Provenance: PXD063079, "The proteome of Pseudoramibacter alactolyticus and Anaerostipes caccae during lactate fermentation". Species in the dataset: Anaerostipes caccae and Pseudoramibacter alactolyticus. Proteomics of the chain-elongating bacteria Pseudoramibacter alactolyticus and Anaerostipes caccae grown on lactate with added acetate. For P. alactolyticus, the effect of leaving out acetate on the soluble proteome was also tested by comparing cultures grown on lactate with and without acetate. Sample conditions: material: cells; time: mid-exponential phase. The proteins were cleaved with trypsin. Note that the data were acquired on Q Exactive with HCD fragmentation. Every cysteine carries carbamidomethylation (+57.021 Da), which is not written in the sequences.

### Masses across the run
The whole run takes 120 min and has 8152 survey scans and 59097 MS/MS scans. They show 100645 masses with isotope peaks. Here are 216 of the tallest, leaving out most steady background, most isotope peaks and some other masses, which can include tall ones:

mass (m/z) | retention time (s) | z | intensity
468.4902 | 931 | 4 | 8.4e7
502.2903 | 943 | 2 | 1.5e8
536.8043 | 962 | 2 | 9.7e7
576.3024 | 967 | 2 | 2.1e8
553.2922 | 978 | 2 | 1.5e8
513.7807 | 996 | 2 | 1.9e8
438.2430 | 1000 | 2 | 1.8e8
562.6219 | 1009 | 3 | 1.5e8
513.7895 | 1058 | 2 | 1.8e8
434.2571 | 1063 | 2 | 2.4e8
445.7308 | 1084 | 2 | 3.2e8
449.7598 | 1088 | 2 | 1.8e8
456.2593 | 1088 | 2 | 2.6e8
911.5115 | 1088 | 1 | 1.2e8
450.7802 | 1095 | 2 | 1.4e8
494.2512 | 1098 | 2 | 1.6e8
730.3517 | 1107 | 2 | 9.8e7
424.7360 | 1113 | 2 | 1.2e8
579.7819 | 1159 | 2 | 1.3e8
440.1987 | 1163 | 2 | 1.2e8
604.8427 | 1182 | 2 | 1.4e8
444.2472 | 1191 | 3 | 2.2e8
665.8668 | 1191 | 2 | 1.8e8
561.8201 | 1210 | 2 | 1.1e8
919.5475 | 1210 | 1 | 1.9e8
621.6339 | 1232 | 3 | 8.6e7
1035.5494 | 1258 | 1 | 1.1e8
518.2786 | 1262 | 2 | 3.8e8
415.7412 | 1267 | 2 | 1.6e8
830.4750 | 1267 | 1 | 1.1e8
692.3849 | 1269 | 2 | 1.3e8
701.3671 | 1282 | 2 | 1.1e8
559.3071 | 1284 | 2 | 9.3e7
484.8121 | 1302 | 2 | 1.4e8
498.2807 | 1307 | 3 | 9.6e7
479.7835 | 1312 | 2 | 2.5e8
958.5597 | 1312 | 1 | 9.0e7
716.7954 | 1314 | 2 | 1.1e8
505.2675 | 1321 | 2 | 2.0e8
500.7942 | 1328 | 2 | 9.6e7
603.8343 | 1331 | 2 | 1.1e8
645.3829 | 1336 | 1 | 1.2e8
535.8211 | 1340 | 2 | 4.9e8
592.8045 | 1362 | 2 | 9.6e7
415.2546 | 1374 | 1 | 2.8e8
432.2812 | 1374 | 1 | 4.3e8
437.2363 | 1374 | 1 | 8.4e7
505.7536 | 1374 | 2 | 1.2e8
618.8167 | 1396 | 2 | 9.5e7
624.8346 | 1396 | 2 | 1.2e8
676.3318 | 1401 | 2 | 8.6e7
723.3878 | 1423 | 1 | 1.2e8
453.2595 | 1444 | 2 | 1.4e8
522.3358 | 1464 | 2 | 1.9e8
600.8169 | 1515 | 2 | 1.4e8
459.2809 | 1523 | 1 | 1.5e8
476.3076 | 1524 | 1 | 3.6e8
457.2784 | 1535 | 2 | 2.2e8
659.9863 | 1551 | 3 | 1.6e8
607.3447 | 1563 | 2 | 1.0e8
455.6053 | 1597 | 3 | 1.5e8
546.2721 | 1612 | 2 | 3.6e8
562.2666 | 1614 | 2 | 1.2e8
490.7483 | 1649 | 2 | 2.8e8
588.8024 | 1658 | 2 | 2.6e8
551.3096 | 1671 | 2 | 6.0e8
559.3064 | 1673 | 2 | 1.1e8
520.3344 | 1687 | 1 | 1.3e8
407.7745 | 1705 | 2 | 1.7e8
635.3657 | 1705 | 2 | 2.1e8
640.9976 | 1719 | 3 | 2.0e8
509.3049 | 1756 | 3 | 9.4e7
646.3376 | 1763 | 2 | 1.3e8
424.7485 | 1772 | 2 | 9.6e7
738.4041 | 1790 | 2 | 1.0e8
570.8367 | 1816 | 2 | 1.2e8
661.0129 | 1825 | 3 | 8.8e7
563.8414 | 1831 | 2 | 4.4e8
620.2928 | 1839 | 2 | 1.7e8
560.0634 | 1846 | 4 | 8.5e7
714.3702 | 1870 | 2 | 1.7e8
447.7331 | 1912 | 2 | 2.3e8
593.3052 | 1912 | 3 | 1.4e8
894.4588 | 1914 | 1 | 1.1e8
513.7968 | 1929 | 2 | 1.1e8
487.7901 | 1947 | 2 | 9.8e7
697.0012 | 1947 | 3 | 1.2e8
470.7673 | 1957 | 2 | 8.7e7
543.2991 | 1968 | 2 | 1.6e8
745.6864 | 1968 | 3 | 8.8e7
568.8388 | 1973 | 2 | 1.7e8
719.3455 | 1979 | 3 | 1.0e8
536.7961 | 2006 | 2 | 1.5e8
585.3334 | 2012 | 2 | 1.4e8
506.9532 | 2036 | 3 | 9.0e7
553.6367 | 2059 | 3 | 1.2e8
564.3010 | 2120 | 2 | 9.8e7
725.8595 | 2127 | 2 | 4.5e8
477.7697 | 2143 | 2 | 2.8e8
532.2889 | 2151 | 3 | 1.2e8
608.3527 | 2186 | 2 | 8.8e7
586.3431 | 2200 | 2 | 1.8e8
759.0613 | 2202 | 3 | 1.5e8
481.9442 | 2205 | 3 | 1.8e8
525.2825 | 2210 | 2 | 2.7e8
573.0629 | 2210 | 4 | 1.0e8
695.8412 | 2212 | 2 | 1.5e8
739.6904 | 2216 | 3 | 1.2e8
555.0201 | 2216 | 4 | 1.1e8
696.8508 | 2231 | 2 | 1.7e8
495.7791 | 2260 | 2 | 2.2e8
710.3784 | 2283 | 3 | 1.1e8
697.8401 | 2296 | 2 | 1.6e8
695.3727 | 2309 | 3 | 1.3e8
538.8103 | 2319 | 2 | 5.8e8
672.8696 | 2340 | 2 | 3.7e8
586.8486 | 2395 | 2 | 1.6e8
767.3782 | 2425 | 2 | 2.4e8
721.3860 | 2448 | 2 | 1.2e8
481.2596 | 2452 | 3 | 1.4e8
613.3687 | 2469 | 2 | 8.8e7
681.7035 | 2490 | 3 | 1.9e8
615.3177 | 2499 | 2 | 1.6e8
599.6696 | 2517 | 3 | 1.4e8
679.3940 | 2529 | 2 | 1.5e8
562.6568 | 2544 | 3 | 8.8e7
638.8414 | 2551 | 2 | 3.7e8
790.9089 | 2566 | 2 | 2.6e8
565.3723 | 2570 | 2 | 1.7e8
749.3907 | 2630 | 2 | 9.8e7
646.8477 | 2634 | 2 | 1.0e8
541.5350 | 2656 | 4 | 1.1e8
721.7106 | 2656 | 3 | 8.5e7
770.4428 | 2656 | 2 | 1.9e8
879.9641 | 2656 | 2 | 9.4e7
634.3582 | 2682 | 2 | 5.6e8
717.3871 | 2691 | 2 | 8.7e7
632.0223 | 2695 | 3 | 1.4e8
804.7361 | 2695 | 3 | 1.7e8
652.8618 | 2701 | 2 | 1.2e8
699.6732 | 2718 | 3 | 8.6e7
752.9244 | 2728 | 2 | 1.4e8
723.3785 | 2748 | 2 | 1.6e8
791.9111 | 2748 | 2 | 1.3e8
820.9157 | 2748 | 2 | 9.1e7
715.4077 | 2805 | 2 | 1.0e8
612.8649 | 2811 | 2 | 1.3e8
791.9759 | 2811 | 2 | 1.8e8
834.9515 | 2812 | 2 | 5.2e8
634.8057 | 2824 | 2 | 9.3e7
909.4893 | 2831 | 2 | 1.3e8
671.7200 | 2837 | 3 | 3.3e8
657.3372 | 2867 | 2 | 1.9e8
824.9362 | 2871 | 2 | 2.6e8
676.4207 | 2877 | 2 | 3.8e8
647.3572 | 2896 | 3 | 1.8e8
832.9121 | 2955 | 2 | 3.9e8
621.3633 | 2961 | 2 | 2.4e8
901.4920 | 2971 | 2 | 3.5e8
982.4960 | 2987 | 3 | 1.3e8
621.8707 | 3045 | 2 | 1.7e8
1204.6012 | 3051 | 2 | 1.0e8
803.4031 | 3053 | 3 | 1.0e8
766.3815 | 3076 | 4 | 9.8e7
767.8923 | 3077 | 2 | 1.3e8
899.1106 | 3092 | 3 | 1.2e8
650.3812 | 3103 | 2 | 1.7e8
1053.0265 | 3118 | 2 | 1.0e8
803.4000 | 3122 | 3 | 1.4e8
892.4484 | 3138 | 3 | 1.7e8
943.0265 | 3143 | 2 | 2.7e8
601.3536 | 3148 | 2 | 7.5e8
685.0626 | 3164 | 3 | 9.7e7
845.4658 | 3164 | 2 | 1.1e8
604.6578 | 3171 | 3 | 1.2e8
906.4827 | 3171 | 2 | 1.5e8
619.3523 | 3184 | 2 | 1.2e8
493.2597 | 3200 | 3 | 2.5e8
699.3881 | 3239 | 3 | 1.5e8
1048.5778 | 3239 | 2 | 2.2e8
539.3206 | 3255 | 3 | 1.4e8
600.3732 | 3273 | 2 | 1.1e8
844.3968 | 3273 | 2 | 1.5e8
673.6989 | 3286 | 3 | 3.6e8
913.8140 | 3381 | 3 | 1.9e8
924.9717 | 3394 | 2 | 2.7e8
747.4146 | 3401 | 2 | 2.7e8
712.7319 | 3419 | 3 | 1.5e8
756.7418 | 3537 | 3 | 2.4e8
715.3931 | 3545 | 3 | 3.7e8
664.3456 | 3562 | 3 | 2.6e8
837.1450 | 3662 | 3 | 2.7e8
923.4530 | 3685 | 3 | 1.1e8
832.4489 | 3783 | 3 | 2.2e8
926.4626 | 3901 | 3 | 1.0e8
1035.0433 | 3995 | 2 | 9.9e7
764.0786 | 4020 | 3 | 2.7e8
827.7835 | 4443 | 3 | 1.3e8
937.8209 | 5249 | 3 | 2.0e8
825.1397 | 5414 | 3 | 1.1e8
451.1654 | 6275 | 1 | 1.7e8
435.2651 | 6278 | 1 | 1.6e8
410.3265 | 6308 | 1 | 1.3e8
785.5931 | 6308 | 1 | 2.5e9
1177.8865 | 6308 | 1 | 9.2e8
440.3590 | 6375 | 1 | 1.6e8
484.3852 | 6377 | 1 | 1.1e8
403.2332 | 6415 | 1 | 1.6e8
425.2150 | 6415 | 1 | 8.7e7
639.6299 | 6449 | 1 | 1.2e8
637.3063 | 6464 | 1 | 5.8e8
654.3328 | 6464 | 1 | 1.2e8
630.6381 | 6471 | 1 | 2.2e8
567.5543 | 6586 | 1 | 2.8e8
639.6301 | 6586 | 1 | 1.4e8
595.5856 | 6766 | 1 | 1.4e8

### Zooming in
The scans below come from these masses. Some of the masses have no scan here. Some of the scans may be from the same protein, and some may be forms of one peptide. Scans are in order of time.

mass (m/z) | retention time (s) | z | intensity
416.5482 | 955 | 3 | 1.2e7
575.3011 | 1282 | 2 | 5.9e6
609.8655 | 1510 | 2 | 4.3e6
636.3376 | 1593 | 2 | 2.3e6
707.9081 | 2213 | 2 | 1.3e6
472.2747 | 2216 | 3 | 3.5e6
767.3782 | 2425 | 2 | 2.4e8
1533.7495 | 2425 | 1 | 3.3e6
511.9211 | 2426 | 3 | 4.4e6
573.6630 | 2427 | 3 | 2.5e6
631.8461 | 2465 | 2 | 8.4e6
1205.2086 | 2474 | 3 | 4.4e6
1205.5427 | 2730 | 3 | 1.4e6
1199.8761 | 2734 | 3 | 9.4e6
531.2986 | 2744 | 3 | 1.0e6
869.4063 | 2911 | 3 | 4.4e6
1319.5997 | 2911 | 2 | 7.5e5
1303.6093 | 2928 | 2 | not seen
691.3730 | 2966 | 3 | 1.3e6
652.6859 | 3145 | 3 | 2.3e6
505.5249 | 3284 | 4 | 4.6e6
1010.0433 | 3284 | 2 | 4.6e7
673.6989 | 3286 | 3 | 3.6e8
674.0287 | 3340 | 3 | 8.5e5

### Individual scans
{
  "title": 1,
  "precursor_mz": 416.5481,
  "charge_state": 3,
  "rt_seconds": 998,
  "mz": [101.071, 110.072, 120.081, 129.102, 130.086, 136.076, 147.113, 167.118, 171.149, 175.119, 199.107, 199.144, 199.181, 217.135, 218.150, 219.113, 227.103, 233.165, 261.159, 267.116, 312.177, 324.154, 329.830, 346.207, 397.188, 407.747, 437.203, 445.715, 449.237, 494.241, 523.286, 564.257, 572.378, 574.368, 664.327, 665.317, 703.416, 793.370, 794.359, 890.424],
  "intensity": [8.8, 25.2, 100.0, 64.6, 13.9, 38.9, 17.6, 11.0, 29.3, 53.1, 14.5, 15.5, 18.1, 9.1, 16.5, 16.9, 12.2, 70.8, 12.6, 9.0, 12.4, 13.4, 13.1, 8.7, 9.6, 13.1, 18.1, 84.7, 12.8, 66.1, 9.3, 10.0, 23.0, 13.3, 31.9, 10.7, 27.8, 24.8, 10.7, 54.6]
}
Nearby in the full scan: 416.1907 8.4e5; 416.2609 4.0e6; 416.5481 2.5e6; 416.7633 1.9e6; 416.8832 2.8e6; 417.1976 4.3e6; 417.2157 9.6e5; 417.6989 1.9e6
Candidates, best first: {"IFPPETNHHR": 0.99}
Peak identities:
y1	175.119
y2	312.177
y3	449.237
y5	664.327
y6	793.370
y6++	397.188
y7	890.424
y7++	445.715
y8++	494.241
y8+++	329.830
b2	261.159
y5-NH3++	324.154
y7-NH3++	437.203
a2	233.165
internal PE-CO	199.107
internal PE	227.103
H immonium	110.072
F immonium	120.081

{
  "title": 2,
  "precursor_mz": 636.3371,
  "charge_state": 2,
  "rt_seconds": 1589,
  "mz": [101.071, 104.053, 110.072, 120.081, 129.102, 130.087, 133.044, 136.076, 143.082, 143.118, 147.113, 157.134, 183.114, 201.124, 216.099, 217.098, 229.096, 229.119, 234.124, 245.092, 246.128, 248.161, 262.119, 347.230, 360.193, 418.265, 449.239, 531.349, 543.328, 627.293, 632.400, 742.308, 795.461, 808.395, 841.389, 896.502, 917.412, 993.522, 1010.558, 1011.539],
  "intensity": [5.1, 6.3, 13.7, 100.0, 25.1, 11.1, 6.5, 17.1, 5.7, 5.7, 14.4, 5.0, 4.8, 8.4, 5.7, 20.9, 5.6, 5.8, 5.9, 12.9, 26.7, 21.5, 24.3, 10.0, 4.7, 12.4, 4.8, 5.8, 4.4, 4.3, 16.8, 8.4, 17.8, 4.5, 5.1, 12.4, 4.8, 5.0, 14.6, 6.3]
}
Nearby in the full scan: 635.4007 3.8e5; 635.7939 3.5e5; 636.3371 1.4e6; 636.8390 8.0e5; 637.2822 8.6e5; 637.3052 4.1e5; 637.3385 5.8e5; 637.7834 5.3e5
Candidates, best first: {"FNNTYTLAVTK": 0.99}
Peak identities:
y1	147.113
y2	248.161
y3	347.230
y4	418.265
y5	531.349
y6	632.400
y7	795.461
y8	896.502
y9	1010.558
b2	262.119
y1-H2O	129.102
y1-NH3	130.087
y9-NH3	993.522
b2-NH3	245.092
a2	234.124
internal VT-H2O	183.114
internal VT	201.124
internal NT	216.099
internal YTLA	449.239
F immonium	120.081
Y immonium	136.076

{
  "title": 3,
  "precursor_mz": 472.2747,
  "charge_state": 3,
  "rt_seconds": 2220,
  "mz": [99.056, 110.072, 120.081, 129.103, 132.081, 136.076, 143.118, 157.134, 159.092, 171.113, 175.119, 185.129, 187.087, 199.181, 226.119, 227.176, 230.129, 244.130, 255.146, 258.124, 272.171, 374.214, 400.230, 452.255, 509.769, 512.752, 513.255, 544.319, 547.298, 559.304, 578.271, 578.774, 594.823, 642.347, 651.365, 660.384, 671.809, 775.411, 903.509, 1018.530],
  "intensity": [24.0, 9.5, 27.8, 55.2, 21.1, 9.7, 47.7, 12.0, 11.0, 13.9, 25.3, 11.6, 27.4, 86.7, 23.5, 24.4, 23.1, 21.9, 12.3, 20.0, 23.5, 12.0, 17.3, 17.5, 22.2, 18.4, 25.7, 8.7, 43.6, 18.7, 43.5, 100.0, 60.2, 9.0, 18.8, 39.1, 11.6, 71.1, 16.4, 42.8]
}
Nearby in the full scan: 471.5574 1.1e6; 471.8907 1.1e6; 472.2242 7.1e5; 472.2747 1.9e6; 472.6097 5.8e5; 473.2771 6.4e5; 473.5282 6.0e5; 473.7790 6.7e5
Candidates, best first: {"LLAVDKDIFQPR": 0.99}
Peak identities:
y1	175.119
y2	272.171
y3	400.230
y4	547.298
y5	660.384
y6	775.411
y7	903.509
y7++	452.255
y8	1018.530
y8++	509.769
y9++	559.304
y10++	594.823
y11++	651.365
b2	227.176
y2-NH3	255.146
a2	199.181
internal AV-CO	143.118
internal LA-CO	157.134
internal AV	171.113
internal LA	185.129
internal QP	226.119
internal DK	244.130
F immonium	120.081

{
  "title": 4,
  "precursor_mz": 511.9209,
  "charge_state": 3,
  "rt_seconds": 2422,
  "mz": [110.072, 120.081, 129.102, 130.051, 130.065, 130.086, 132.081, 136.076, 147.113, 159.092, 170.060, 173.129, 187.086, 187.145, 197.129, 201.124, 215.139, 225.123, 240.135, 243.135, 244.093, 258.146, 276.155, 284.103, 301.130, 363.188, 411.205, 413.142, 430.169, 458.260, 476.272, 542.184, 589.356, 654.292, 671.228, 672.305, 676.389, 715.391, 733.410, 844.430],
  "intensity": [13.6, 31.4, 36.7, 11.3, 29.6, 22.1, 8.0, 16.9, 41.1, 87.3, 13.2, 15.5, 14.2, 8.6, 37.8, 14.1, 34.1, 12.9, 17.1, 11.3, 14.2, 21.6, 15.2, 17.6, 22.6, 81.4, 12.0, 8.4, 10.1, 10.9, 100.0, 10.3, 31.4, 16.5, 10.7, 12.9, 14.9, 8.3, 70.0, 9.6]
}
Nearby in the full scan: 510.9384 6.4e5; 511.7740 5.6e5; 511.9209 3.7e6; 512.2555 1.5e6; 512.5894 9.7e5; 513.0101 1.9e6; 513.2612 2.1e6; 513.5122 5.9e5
Candidates, best first: {"ELWNEEGSILSEK": 0.99}
Peak identities:
y1	147.113
y2	276.155
y3	363.188
y4	476.272
y5	589.356
y6	676.389
y7	733.410
b2	243.135
b5	672.305
y1-H2O	129.102
y1-NH3	130.086
y2-H2O	258.146
y4-H2O	458.260
b2-H2O	225.123
b3-H2O	411.205
b5-H2O	654.292
a2	215.139
internal SI-CO	173.129
internal SI	201.124
internal NE	244.093
internal WN	301.130
internal WNE	430.169
W immonium	159.092

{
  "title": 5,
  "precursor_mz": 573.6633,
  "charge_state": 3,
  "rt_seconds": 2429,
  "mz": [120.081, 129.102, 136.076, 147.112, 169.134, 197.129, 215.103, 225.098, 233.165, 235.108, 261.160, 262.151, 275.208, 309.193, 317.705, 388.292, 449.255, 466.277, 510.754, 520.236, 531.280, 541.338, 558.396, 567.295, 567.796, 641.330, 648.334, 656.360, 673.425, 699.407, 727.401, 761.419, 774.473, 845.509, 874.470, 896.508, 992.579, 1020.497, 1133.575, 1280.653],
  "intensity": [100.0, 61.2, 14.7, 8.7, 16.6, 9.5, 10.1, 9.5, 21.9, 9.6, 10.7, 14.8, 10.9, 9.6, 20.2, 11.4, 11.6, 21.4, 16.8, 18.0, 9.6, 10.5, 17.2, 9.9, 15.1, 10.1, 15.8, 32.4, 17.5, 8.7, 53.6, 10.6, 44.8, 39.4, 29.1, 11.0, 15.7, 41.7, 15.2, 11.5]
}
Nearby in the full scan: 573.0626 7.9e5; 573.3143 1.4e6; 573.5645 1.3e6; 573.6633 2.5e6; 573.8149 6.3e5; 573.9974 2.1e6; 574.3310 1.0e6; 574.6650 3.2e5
Candidates, best first: {"KVDVVDAFATDGLLKK": 0.99}
Peak identities:
y1	147.112
y2	275.208
y3	388.292
y5	558.396
y6	673.425
y7	774.473
y8	845.509
y9	992.579
b5	541.338
b6	656.360
b7	727.401
b8	874.470
y1-H2O	129.102
a7	699.407
internal VD	215.103
F immonium	120.081

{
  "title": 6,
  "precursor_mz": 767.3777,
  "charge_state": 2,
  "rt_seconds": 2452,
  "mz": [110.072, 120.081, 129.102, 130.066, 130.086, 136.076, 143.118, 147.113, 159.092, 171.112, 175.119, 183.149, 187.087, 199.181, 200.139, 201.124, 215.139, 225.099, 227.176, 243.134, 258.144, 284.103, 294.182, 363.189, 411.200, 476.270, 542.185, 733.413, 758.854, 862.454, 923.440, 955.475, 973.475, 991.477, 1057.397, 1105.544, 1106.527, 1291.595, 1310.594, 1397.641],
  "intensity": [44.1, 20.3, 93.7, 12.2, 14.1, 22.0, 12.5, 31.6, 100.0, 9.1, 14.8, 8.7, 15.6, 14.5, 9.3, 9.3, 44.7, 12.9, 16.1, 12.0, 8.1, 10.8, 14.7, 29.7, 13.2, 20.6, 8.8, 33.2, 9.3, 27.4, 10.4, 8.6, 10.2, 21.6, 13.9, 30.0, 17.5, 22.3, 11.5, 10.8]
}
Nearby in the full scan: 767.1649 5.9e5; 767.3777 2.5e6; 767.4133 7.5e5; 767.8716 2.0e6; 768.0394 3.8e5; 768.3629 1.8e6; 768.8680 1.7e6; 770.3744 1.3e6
Same neutral mass as scan 4, at another charge. Shared peaks include scan 4's b2, y1, y3, y4 and y7.
Candidates, best first: {"ELWNEEGSILSEK": 0.99}
Peak identities:
y1	147.113
y3	363.189
y4	476.270
y7	733.413
y8	862.454
y9	991.477
y10	1105.544
y11	1291.595
b2	243.134
y1-H2O	129.102
y1-NH3	130.086
y2-H2O	258.144
y9-H2O	973.475
b3-H2O	411.200
a2	215.139
precursor-NH3++	758.854
internal IL-CO	199.181
internal SI	201.124
internal IL	227.176
W immonium	159.092

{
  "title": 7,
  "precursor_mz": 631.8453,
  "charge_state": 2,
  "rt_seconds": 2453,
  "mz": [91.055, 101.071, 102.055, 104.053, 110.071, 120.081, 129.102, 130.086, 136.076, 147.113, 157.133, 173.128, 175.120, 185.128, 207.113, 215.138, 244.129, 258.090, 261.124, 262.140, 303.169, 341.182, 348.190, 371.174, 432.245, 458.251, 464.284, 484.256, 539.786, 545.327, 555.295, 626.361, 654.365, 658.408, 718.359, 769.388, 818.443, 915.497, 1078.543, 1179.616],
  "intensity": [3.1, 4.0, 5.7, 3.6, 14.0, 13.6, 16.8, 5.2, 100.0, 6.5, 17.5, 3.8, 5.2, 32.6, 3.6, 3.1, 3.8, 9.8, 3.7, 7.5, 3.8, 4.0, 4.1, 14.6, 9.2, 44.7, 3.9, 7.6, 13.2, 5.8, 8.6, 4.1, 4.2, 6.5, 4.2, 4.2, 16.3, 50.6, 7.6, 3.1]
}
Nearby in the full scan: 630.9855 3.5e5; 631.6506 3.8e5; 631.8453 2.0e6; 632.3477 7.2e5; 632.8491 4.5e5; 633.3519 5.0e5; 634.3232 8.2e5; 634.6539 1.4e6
Candidates, best first: {"IAYPCLLAVDK": 0.99}
Peak identities:
y1	147.113
y2	262.140
y4	432.245
y5	545.327
y6	658.408
y7	818.443
y8	915.497
y8++	458.251
y9	1078.543
y9++	539.786
b2	185.128
b3	348.190
b6	718.359
y1-H2O	129.102
y1-NH3	130.086
y2-H2O	244.129
a2	157.133
internal PC	258.090
internal YP	261.124
internal PCL	371.174
internal PCLL	484.256
internal PCLLA	555.295
internal PCLLAV	654.365
Y immonium	136.076

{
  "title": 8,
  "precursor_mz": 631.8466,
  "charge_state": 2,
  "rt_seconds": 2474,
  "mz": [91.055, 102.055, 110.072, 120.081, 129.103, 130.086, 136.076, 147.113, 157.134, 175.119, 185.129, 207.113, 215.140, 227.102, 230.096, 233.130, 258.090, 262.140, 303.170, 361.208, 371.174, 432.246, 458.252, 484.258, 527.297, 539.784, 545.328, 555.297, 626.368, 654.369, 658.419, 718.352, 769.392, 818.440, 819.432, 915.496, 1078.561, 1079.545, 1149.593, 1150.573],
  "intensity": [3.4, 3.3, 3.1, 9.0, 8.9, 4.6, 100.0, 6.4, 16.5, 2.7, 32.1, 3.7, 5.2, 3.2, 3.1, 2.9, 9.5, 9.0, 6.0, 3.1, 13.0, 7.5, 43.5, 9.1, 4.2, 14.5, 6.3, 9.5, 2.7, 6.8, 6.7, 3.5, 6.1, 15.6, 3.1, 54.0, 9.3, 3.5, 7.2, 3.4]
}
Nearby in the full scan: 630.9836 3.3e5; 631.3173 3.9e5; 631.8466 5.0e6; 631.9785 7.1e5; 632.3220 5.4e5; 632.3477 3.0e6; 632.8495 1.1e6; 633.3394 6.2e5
Same precursor as scan 7 and at about the same time. Shared peaks include scan 7's y4, y5, y6, y7, y8, y8++, y9 and y9++.
Candidates, best first: {"IAYPCLLAVDK": 0.99}
Peak identities:
y1	147.113
y2	262.140
y3	361.208
y4	432.246
y5	545.328
y6	658.419
y7	818.440
y8	915.496
y8++	458.252
y9	1078.561
y9++	539.784
y10	1149.593
b2	185.129
y1-H2O	129.103
y1-NH3	130.086
a2	157.134
internal PC-CO	230.096
internal PC	258.090
internal PCL	371.174
internal PCLL	484.258
internal PCLLA	555.297
internal PCLLAV	654.369
Y immonium	136.076

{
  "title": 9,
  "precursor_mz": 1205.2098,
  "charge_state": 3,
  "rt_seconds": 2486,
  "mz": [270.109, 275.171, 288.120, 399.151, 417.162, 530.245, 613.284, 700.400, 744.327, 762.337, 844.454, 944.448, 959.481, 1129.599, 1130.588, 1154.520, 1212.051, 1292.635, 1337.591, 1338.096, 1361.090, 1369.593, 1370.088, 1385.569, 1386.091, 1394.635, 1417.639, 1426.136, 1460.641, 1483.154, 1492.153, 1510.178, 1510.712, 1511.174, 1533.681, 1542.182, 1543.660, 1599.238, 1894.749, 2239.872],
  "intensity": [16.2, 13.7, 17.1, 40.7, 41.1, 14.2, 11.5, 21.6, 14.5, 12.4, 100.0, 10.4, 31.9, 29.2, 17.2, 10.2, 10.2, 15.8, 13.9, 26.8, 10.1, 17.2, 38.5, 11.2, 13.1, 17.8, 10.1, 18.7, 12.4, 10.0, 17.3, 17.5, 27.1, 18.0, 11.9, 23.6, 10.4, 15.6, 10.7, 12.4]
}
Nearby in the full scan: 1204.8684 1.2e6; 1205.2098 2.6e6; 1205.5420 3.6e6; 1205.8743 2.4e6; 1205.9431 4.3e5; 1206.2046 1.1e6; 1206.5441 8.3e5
Candidates, best first: {"ADTEITM[+15.9949]LSLDDMDDRDETHYGLN[+0.9840]GSPTQVQK selected as M+1": 0.90}
Peak identities:
y2	275.171
y6	700.400
y8	844.454
y9	959.481
y27++	1542.182
b3	288.120
b4	417.162
b5	530.245
y26-NH3++	1483.154
y27-CH4SO++	1510.178
y27-NH3++	1533.681
b3-H2O	270.109
b4-H2O	399.151
b6-H2O	613.284

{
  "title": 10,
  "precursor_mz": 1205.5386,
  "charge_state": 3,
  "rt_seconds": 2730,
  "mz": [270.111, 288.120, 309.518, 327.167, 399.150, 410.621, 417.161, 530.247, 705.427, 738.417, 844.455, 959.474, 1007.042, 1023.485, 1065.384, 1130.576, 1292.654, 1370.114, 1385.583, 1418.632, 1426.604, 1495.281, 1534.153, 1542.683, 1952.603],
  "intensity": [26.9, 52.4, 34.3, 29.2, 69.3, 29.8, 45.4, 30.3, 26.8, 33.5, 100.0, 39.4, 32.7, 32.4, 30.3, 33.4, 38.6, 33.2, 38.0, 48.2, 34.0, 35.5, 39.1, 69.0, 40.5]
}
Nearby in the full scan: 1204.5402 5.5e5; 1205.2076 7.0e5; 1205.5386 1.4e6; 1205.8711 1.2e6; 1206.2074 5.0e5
Candidates, best first: {"ADTEITM[+15.9949]LSLDDMDDRDETHYGLN[+0.9840]GSPTQVQK selected as M+2": 0.60}
Peak identities:
y8	844.455
y9	959.474
y12	1292.654
y18++	1023.485
b3	288.120
b4	417.161
b5	530.247
b3-H2O	270.111
b4-H2O	399.150
internal PTQ	327.167

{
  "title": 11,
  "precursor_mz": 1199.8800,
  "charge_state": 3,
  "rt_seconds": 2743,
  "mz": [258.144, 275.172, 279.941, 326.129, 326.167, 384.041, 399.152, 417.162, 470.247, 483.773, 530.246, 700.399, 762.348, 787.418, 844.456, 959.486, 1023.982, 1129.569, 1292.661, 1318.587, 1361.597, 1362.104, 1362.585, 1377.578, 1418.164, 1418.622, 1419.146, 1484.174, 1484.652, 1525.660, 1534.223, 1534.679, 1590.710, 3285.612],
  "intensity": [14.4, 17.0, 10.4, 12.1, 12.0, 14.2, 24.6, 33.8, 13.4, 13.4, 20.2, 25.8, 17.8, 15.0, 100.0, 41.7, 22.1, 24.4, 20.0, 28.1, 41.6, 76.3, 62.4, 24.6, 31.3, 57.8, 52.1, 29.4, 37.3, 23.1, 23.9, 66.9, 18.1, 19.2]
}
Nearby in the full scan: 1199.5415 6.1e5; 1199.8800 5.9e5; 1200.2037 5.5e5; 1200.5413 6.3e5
Candidates, best first: {"ADTEITMLSLDDMDDRDETHYGLN[+0.9840]GSPTQVQK selected as M+1": 0.90}
Peak identities:
y2	275.172
y6	700.399
y7	787.418
y8	844.456
y9	959.486
y11	1129.569
y12	1292.661
y24++	1361.597
y25++	1418.164
y28++	1590.710
b4	417.162
b5	530.246
b7	762.348
y2-NH3	258.144
y27-NH3++	1525.660
b4-H2O	399.152
b13-H2O	1418.622
y24++ iso1	1362.104

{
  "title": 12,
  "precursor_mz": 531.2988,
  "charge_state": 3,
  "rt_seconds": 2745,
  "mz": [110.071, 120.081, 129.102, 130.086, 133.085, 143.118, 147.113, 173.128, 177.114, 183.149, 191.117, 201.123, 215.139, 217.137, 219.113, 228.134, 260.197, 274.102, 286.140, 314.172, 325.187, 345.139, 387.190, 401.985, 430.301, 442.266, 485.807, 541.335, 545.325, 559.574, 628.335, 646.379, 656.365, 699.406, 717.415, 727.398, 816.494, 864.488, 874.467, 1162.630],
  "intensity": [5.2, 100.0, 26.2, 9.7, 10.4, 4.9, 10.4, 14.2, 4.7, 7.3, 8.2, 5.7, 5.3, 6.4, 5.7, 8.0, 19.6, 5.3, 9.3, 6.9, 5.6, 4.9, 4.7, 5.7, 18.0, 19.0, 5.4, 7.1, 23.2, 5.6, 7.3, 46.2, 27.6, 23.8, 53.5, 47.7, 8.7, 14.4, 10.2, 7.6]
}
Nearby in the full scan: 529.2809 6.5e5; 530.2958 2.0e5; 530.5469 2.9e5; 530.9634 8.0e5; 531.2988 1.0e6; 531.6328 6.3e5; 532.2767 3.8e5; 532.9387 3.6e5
Candidates, best first: {"KVDVVDAFATDGLLK selected as M+1": 0.99}
Peak identities:
y1	147.113
y2	260.197
y4	430.301
y5	545.325
y6	646.379
y7	717.415
y8	864.488
b4	442.266
b5	541.335
b6	656.365
b7	727.398
b8	874.467
y1-H2O	129.102
y1-NH3	130.086
y7-H2O	699.406
b3-H2O	325.187
internal AF-CO	191.117
internal AF	219.113
internal TDG	274.102
internal VDA	286.140
internal VDV	314.172
internal ATDG	345.139
internal TDGL	387.190
F immonium	120.081

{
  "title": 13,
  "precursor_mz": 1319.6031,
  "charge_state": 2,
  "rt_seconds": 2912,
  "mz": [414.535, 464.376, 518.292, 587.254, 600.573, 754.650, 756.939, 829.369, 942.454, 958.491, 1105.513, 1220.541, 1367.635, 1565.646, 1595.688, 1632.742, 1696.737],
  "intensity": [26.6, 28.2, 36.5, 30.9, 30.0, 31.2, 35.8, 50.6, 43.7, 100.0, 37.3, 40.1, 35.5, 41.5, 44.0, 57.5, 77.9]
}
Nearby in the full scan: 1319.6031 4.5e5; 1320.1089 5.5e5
Candidates, best first: {"ITEADGQNITVEM[+15.9949]DM[+15.9949]PDDIEITR": 0.90}
Peak identities:
y4	518.292
y8	958.491
y9	1105.513
y10	1220.541
y13	1595.688
y14	1696.737
b8	829.369
b9	942.454
y14-CH4SO	1632.742

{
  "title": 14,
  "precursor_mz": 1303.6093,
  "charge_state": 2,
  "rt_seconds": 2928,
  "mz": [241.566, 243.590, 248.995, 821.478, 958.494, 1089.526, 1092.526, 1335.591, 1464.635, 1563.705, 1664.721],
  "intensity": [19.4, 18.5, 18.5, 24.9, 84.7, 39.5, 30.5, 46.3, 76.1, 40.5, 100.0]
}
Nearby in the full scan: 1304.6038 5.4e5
Candidates, best first: {"ITEADGQNITVEMDMPDDIEITR": 0.90}
Peak identities:
y8	958.494
y9	1089.526
y11	1335.591
y12	1464.635
y13	1563.705

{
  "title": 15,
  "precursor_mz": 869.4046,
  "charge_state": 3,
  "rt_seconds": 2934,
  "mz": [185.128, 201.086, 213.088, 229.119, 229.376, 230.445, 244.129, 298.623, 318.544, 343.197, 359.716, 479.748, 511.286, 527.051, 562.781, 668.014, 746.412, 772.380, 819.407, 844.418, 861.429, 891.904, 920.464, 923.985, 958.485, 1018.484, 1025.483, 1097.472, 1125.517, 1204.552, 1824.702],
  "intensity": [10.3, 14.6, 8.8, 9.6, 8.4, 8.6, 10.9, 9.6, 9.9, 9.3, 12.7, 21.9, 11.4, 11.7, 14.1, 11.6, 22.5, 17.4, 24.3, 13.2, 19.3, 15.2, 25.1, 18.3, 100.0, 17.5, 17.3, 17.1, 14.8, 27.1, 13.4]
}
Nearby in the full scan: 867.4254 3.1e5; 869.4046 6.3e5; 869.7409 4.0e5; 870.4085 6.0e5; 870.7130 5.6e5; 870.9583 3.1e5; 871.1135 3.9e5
Candidates, best first: {"ITEADGQNITVEMDMPDDIEITR": 0.60}
Peak identities:
y6	746.412
y7	861.429
y8	958.485
y8++	479.748
y10	1204.552
y7-NH3	844.418
b10-H2O	1025.483
internal EA	201.086
internal PD	213.088
internal VE	229.119

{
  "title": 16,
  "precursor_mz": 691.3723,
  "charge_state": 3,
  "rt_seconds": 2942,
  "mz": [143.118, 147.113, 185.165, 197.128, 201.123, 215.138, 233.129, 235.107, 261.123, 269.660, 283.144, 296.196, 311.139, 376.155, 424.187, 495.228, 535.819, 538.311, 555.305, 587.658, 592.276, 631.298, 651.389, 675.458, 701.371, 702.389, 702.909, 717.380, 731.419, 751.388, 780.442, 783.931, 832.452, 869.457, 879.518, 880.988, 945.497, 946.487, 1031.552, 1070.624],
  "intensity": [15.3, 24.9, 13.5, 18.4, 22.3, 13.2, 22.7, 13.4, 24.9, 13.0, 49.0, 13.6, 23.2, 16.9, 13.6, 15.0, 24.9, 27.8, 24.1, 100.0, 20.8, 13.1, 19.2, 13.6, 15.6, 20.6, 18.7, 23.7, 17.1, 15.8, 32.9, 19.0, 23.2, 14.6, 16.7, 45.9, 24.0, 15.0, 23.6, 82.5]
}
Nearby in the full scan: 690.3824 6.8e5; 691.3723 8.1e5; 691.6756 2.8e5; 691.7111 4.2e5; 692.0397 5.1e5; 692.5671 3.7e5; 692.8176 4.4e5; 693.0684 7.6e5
Candidates, best first: {"YFPPYYAVPVIREDTLK selected as M+1": 0.90}
Peak identities:
y1	147.113
y9	1070.624
y9++	535.819
y12++	702.389
y13++	783.931
y14++	832.452
y14+++	555.305
y15++	880.988
y15+++	587.658
b2	311.139
y16-H2O++	945.497
a2	283.144
internal VPV	296.196
internal PYY	424.187
internal PPYYA	592.276

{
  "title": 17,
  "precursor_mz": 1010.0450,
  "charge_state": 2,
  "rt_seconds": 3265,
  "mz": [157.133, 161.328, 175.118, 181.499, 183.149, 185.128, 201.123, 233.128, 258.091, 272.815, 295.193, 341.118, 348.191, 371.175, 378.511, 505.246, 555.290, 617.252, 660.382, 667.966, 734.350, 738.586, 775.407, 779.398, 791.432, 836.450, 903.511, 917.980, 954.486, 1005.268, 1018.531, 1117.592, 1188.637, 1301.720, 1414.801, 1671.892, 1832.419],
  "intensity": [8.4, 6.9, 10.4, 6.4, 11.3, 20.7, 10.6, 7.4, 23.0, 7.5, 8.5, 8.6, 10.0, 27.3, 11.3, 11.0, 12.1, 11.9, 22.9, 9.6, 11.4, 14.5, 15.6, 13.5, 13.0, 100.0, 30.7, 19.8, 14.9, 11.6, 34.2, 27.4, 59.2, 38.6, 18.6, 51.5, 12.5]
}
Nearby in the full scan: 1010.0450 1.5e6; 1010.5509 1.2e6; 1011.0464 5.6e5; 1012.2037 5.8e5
Against scan 3, this peptide measures about 604.27 Da heavier. The peaks in common include scan 3's y1, y5, y6, y7 and y8.
Candidates, best first: {"IAYPCLLAVDKDIFQPR": 0.99}
Peak identities:
y1	175.118
y5	660.382
y6	775.407
y7	903.511
y8	1018.531
y9	1117.592
y10	1188.637
y11	1301.720
y12	1414.801
y14	1671.892
y14++	836.450
y15++	917.980
b2	185.128
b3	348.191
y13-NH3++	779.398
a2	157.133
internal PC	258.091
internal PCL	371.175

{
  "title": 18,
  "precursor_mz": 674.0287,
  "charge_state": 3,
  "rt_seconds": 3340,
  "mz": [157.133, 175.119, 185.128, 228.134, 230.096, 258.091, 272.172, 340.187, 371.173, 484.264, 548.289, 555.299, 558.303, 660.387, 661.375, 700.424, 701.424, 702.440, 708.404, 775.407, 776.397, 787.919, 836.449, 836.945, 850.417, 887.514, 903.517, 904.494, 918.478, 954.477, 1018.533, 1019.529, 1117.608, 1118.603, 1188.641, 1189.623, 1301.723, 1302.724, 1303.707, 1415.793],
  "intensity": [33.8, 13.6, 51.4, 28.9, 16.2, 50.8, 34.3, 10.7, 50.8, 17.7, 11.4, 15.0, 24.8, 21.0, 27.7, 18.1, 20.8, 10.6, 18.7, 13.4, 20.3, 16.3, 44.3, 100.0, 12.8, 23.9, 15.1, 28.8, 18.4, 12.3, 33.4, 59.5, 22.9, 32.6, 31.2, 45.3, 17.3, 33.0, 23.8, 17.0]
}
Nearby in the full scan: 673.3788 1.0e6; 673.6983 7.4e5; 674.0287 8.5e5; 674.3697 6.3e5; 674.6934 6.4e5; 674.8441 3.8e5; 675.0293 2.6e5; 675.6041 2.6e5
Compared with scan 17, the neutral mass is about 0.99 Da heavier. The peaks in common include scan 17's b2 and y1. Shifted by that mass: scan 17's y5 to 661.375, y6 to 776.397, y7 to 904.494, y8 to 1019.529, y9 to 1118.603.
Candidates, best first: {"IAYPCLLAVDKDIFQ[+0.9840]PR": 0.95}
Peak identities:
y1	175.119
y2	272.172
y4	548.289
y5	661.375
y6	776.397
y7	904.494
y8	1019.529
y9	1118.603
y10	1189.623
y11	1302.724
y12	1415.793
y12++	708.404
y14++	836.945
y14+++	558.303
y15++	918.478
b2	185.128
a2	157.133
internal PC-CO	230.096
internal PC	258.091
internal PCLL	484.264
internal PCLLA	555.299

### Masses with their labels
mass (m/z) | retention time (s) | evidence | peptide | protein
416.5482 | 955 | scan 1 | IFPPETNHHR | Electron transfer flavoprotein small subunit (B0MCQ9)
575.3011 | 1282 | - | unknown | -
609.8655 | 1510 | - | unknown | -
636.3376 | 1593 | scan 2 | FNNTYTLAVTK | ABC transporter, substrate-binding protein, QAT family (B0MJK0)
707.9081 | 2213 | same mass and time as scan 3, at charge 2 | LLAVDKDIFQPR | Electron transfer flavoprotein small subunit (B0MCQ9)
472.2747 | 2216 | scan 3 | LLAVDKDIFQPR | Electron transfer flavoprotein small subunit (B0MCQ9)
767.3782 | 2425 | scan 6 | ELWNEEGSILSEK | Electron transfer flavoprotein small subunit (B0MCQ9)
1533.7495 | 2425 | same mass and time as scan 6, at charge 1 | ELWNEEGSILSEK | Electron transfer flavoprotein small subunit (B0MCQ9)
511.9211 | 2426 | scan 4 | ELWNEEGSILSEK | Electron transfer flavoprotein small subunit (B0MCQ9)
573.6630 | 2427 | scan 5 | KVDVVDAFATDGLLKK | ABC transporter, substrate-binding protein, QAT family (B0MJK0)
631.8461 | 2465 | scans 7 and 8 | IAYPCLLAVDK | Electron transfer flavoprotein small subunit (B0MCQ9)
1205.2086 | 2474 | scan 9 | ADTEITM[+15.9949]LSLDDMDDRDETHYGLN[+0.9840]GSPTQVQK selected as M+1 | Electron transfer flavoprotein small subunit (B0MCQ9)
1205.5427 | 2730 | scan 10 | ADTEITM[+15.9949]LSLDDMDDRDETHYGLN[+0.9840]GSPTQVQK selected as M+2 (uncertain) | Electron transfer flavoprotein small subunit (B0MCQ9), if the peptide is right
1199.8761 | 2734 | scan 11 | ADTEITMLSLDDMDDRDETHYGLN[+0.9840]GSPTQVQK selected as M+1 | Electron transfer flavoprotein small subunit (B0MCQ9)
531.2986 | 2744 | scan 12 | KVDVVDAFATDGLLK selected as M+1 | ABC transporter, substrate-binding protein, QAT family (B0MJK0)
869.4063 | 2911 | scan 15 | ITEADGQNITVEMDMPDDIEITR (uncertain) | Electron transfer flavoprotein small subunit (B0MCQ9), if the peptide is right
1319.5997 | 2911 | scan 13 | ITEADGQNITVEM[+15.9949]DM[+15.9949]PDDIEITR | Electron transfer flavoprotein small subunit (B0MCQ9)
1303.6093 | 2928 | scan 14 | ITEADGQNITVEMDMPDDIEITR | Electron transfer flavoprotein small subunit (B0MCQ9)
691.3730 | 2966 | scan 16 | YFPPYYAVPVIREDTLK selected as M+1 | ABC transporter, substrate-binding protein, QAT family (B0MJK0)
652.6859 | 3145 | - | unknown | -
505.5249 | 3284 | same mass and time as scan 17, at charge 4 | IAYPCLLAVDKDIFQPR | Electron transfer flavoprotein small subunit (B0MCQ9)
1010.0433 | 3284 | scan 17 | IAYPCLLAVDKDIFQPR | Electron transfer flavoprotein small subunit (B0MCQ9)
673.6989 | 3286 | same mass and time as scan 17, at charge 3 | IAYPCLLAVDKDIFQPR | Electron transfer flavoprotein small subunit (B0MCQ9)
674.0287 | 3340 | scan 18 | IAYPCLLAVDKDIFQ[+0.9840]PR | Electron transfer flavoprotein small subunit (B0MCQ9)

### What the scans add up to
- Scans 1, 3, 4, 6, 7, 8, 9, 11, 13, 14, 17 and 18: 7 peptides of Electron transfer flavoprotein small subunit (ANACAC_01351, B0MCQ9, Anaerostipes caccae). These scans cover residues 171-210 and 221-275 of its 286 residues. Scans 10 and 15 may belong here too.
- Scans 2, 5, 12 and 16: 4 peptides of ABC transporter, substrate-binding protein, QAT family (ANACAC_03812, B0MJK0, Anaerostipes caccae). These scans cover residues 355-365, 431-446 and 458-474 of its 525 residues.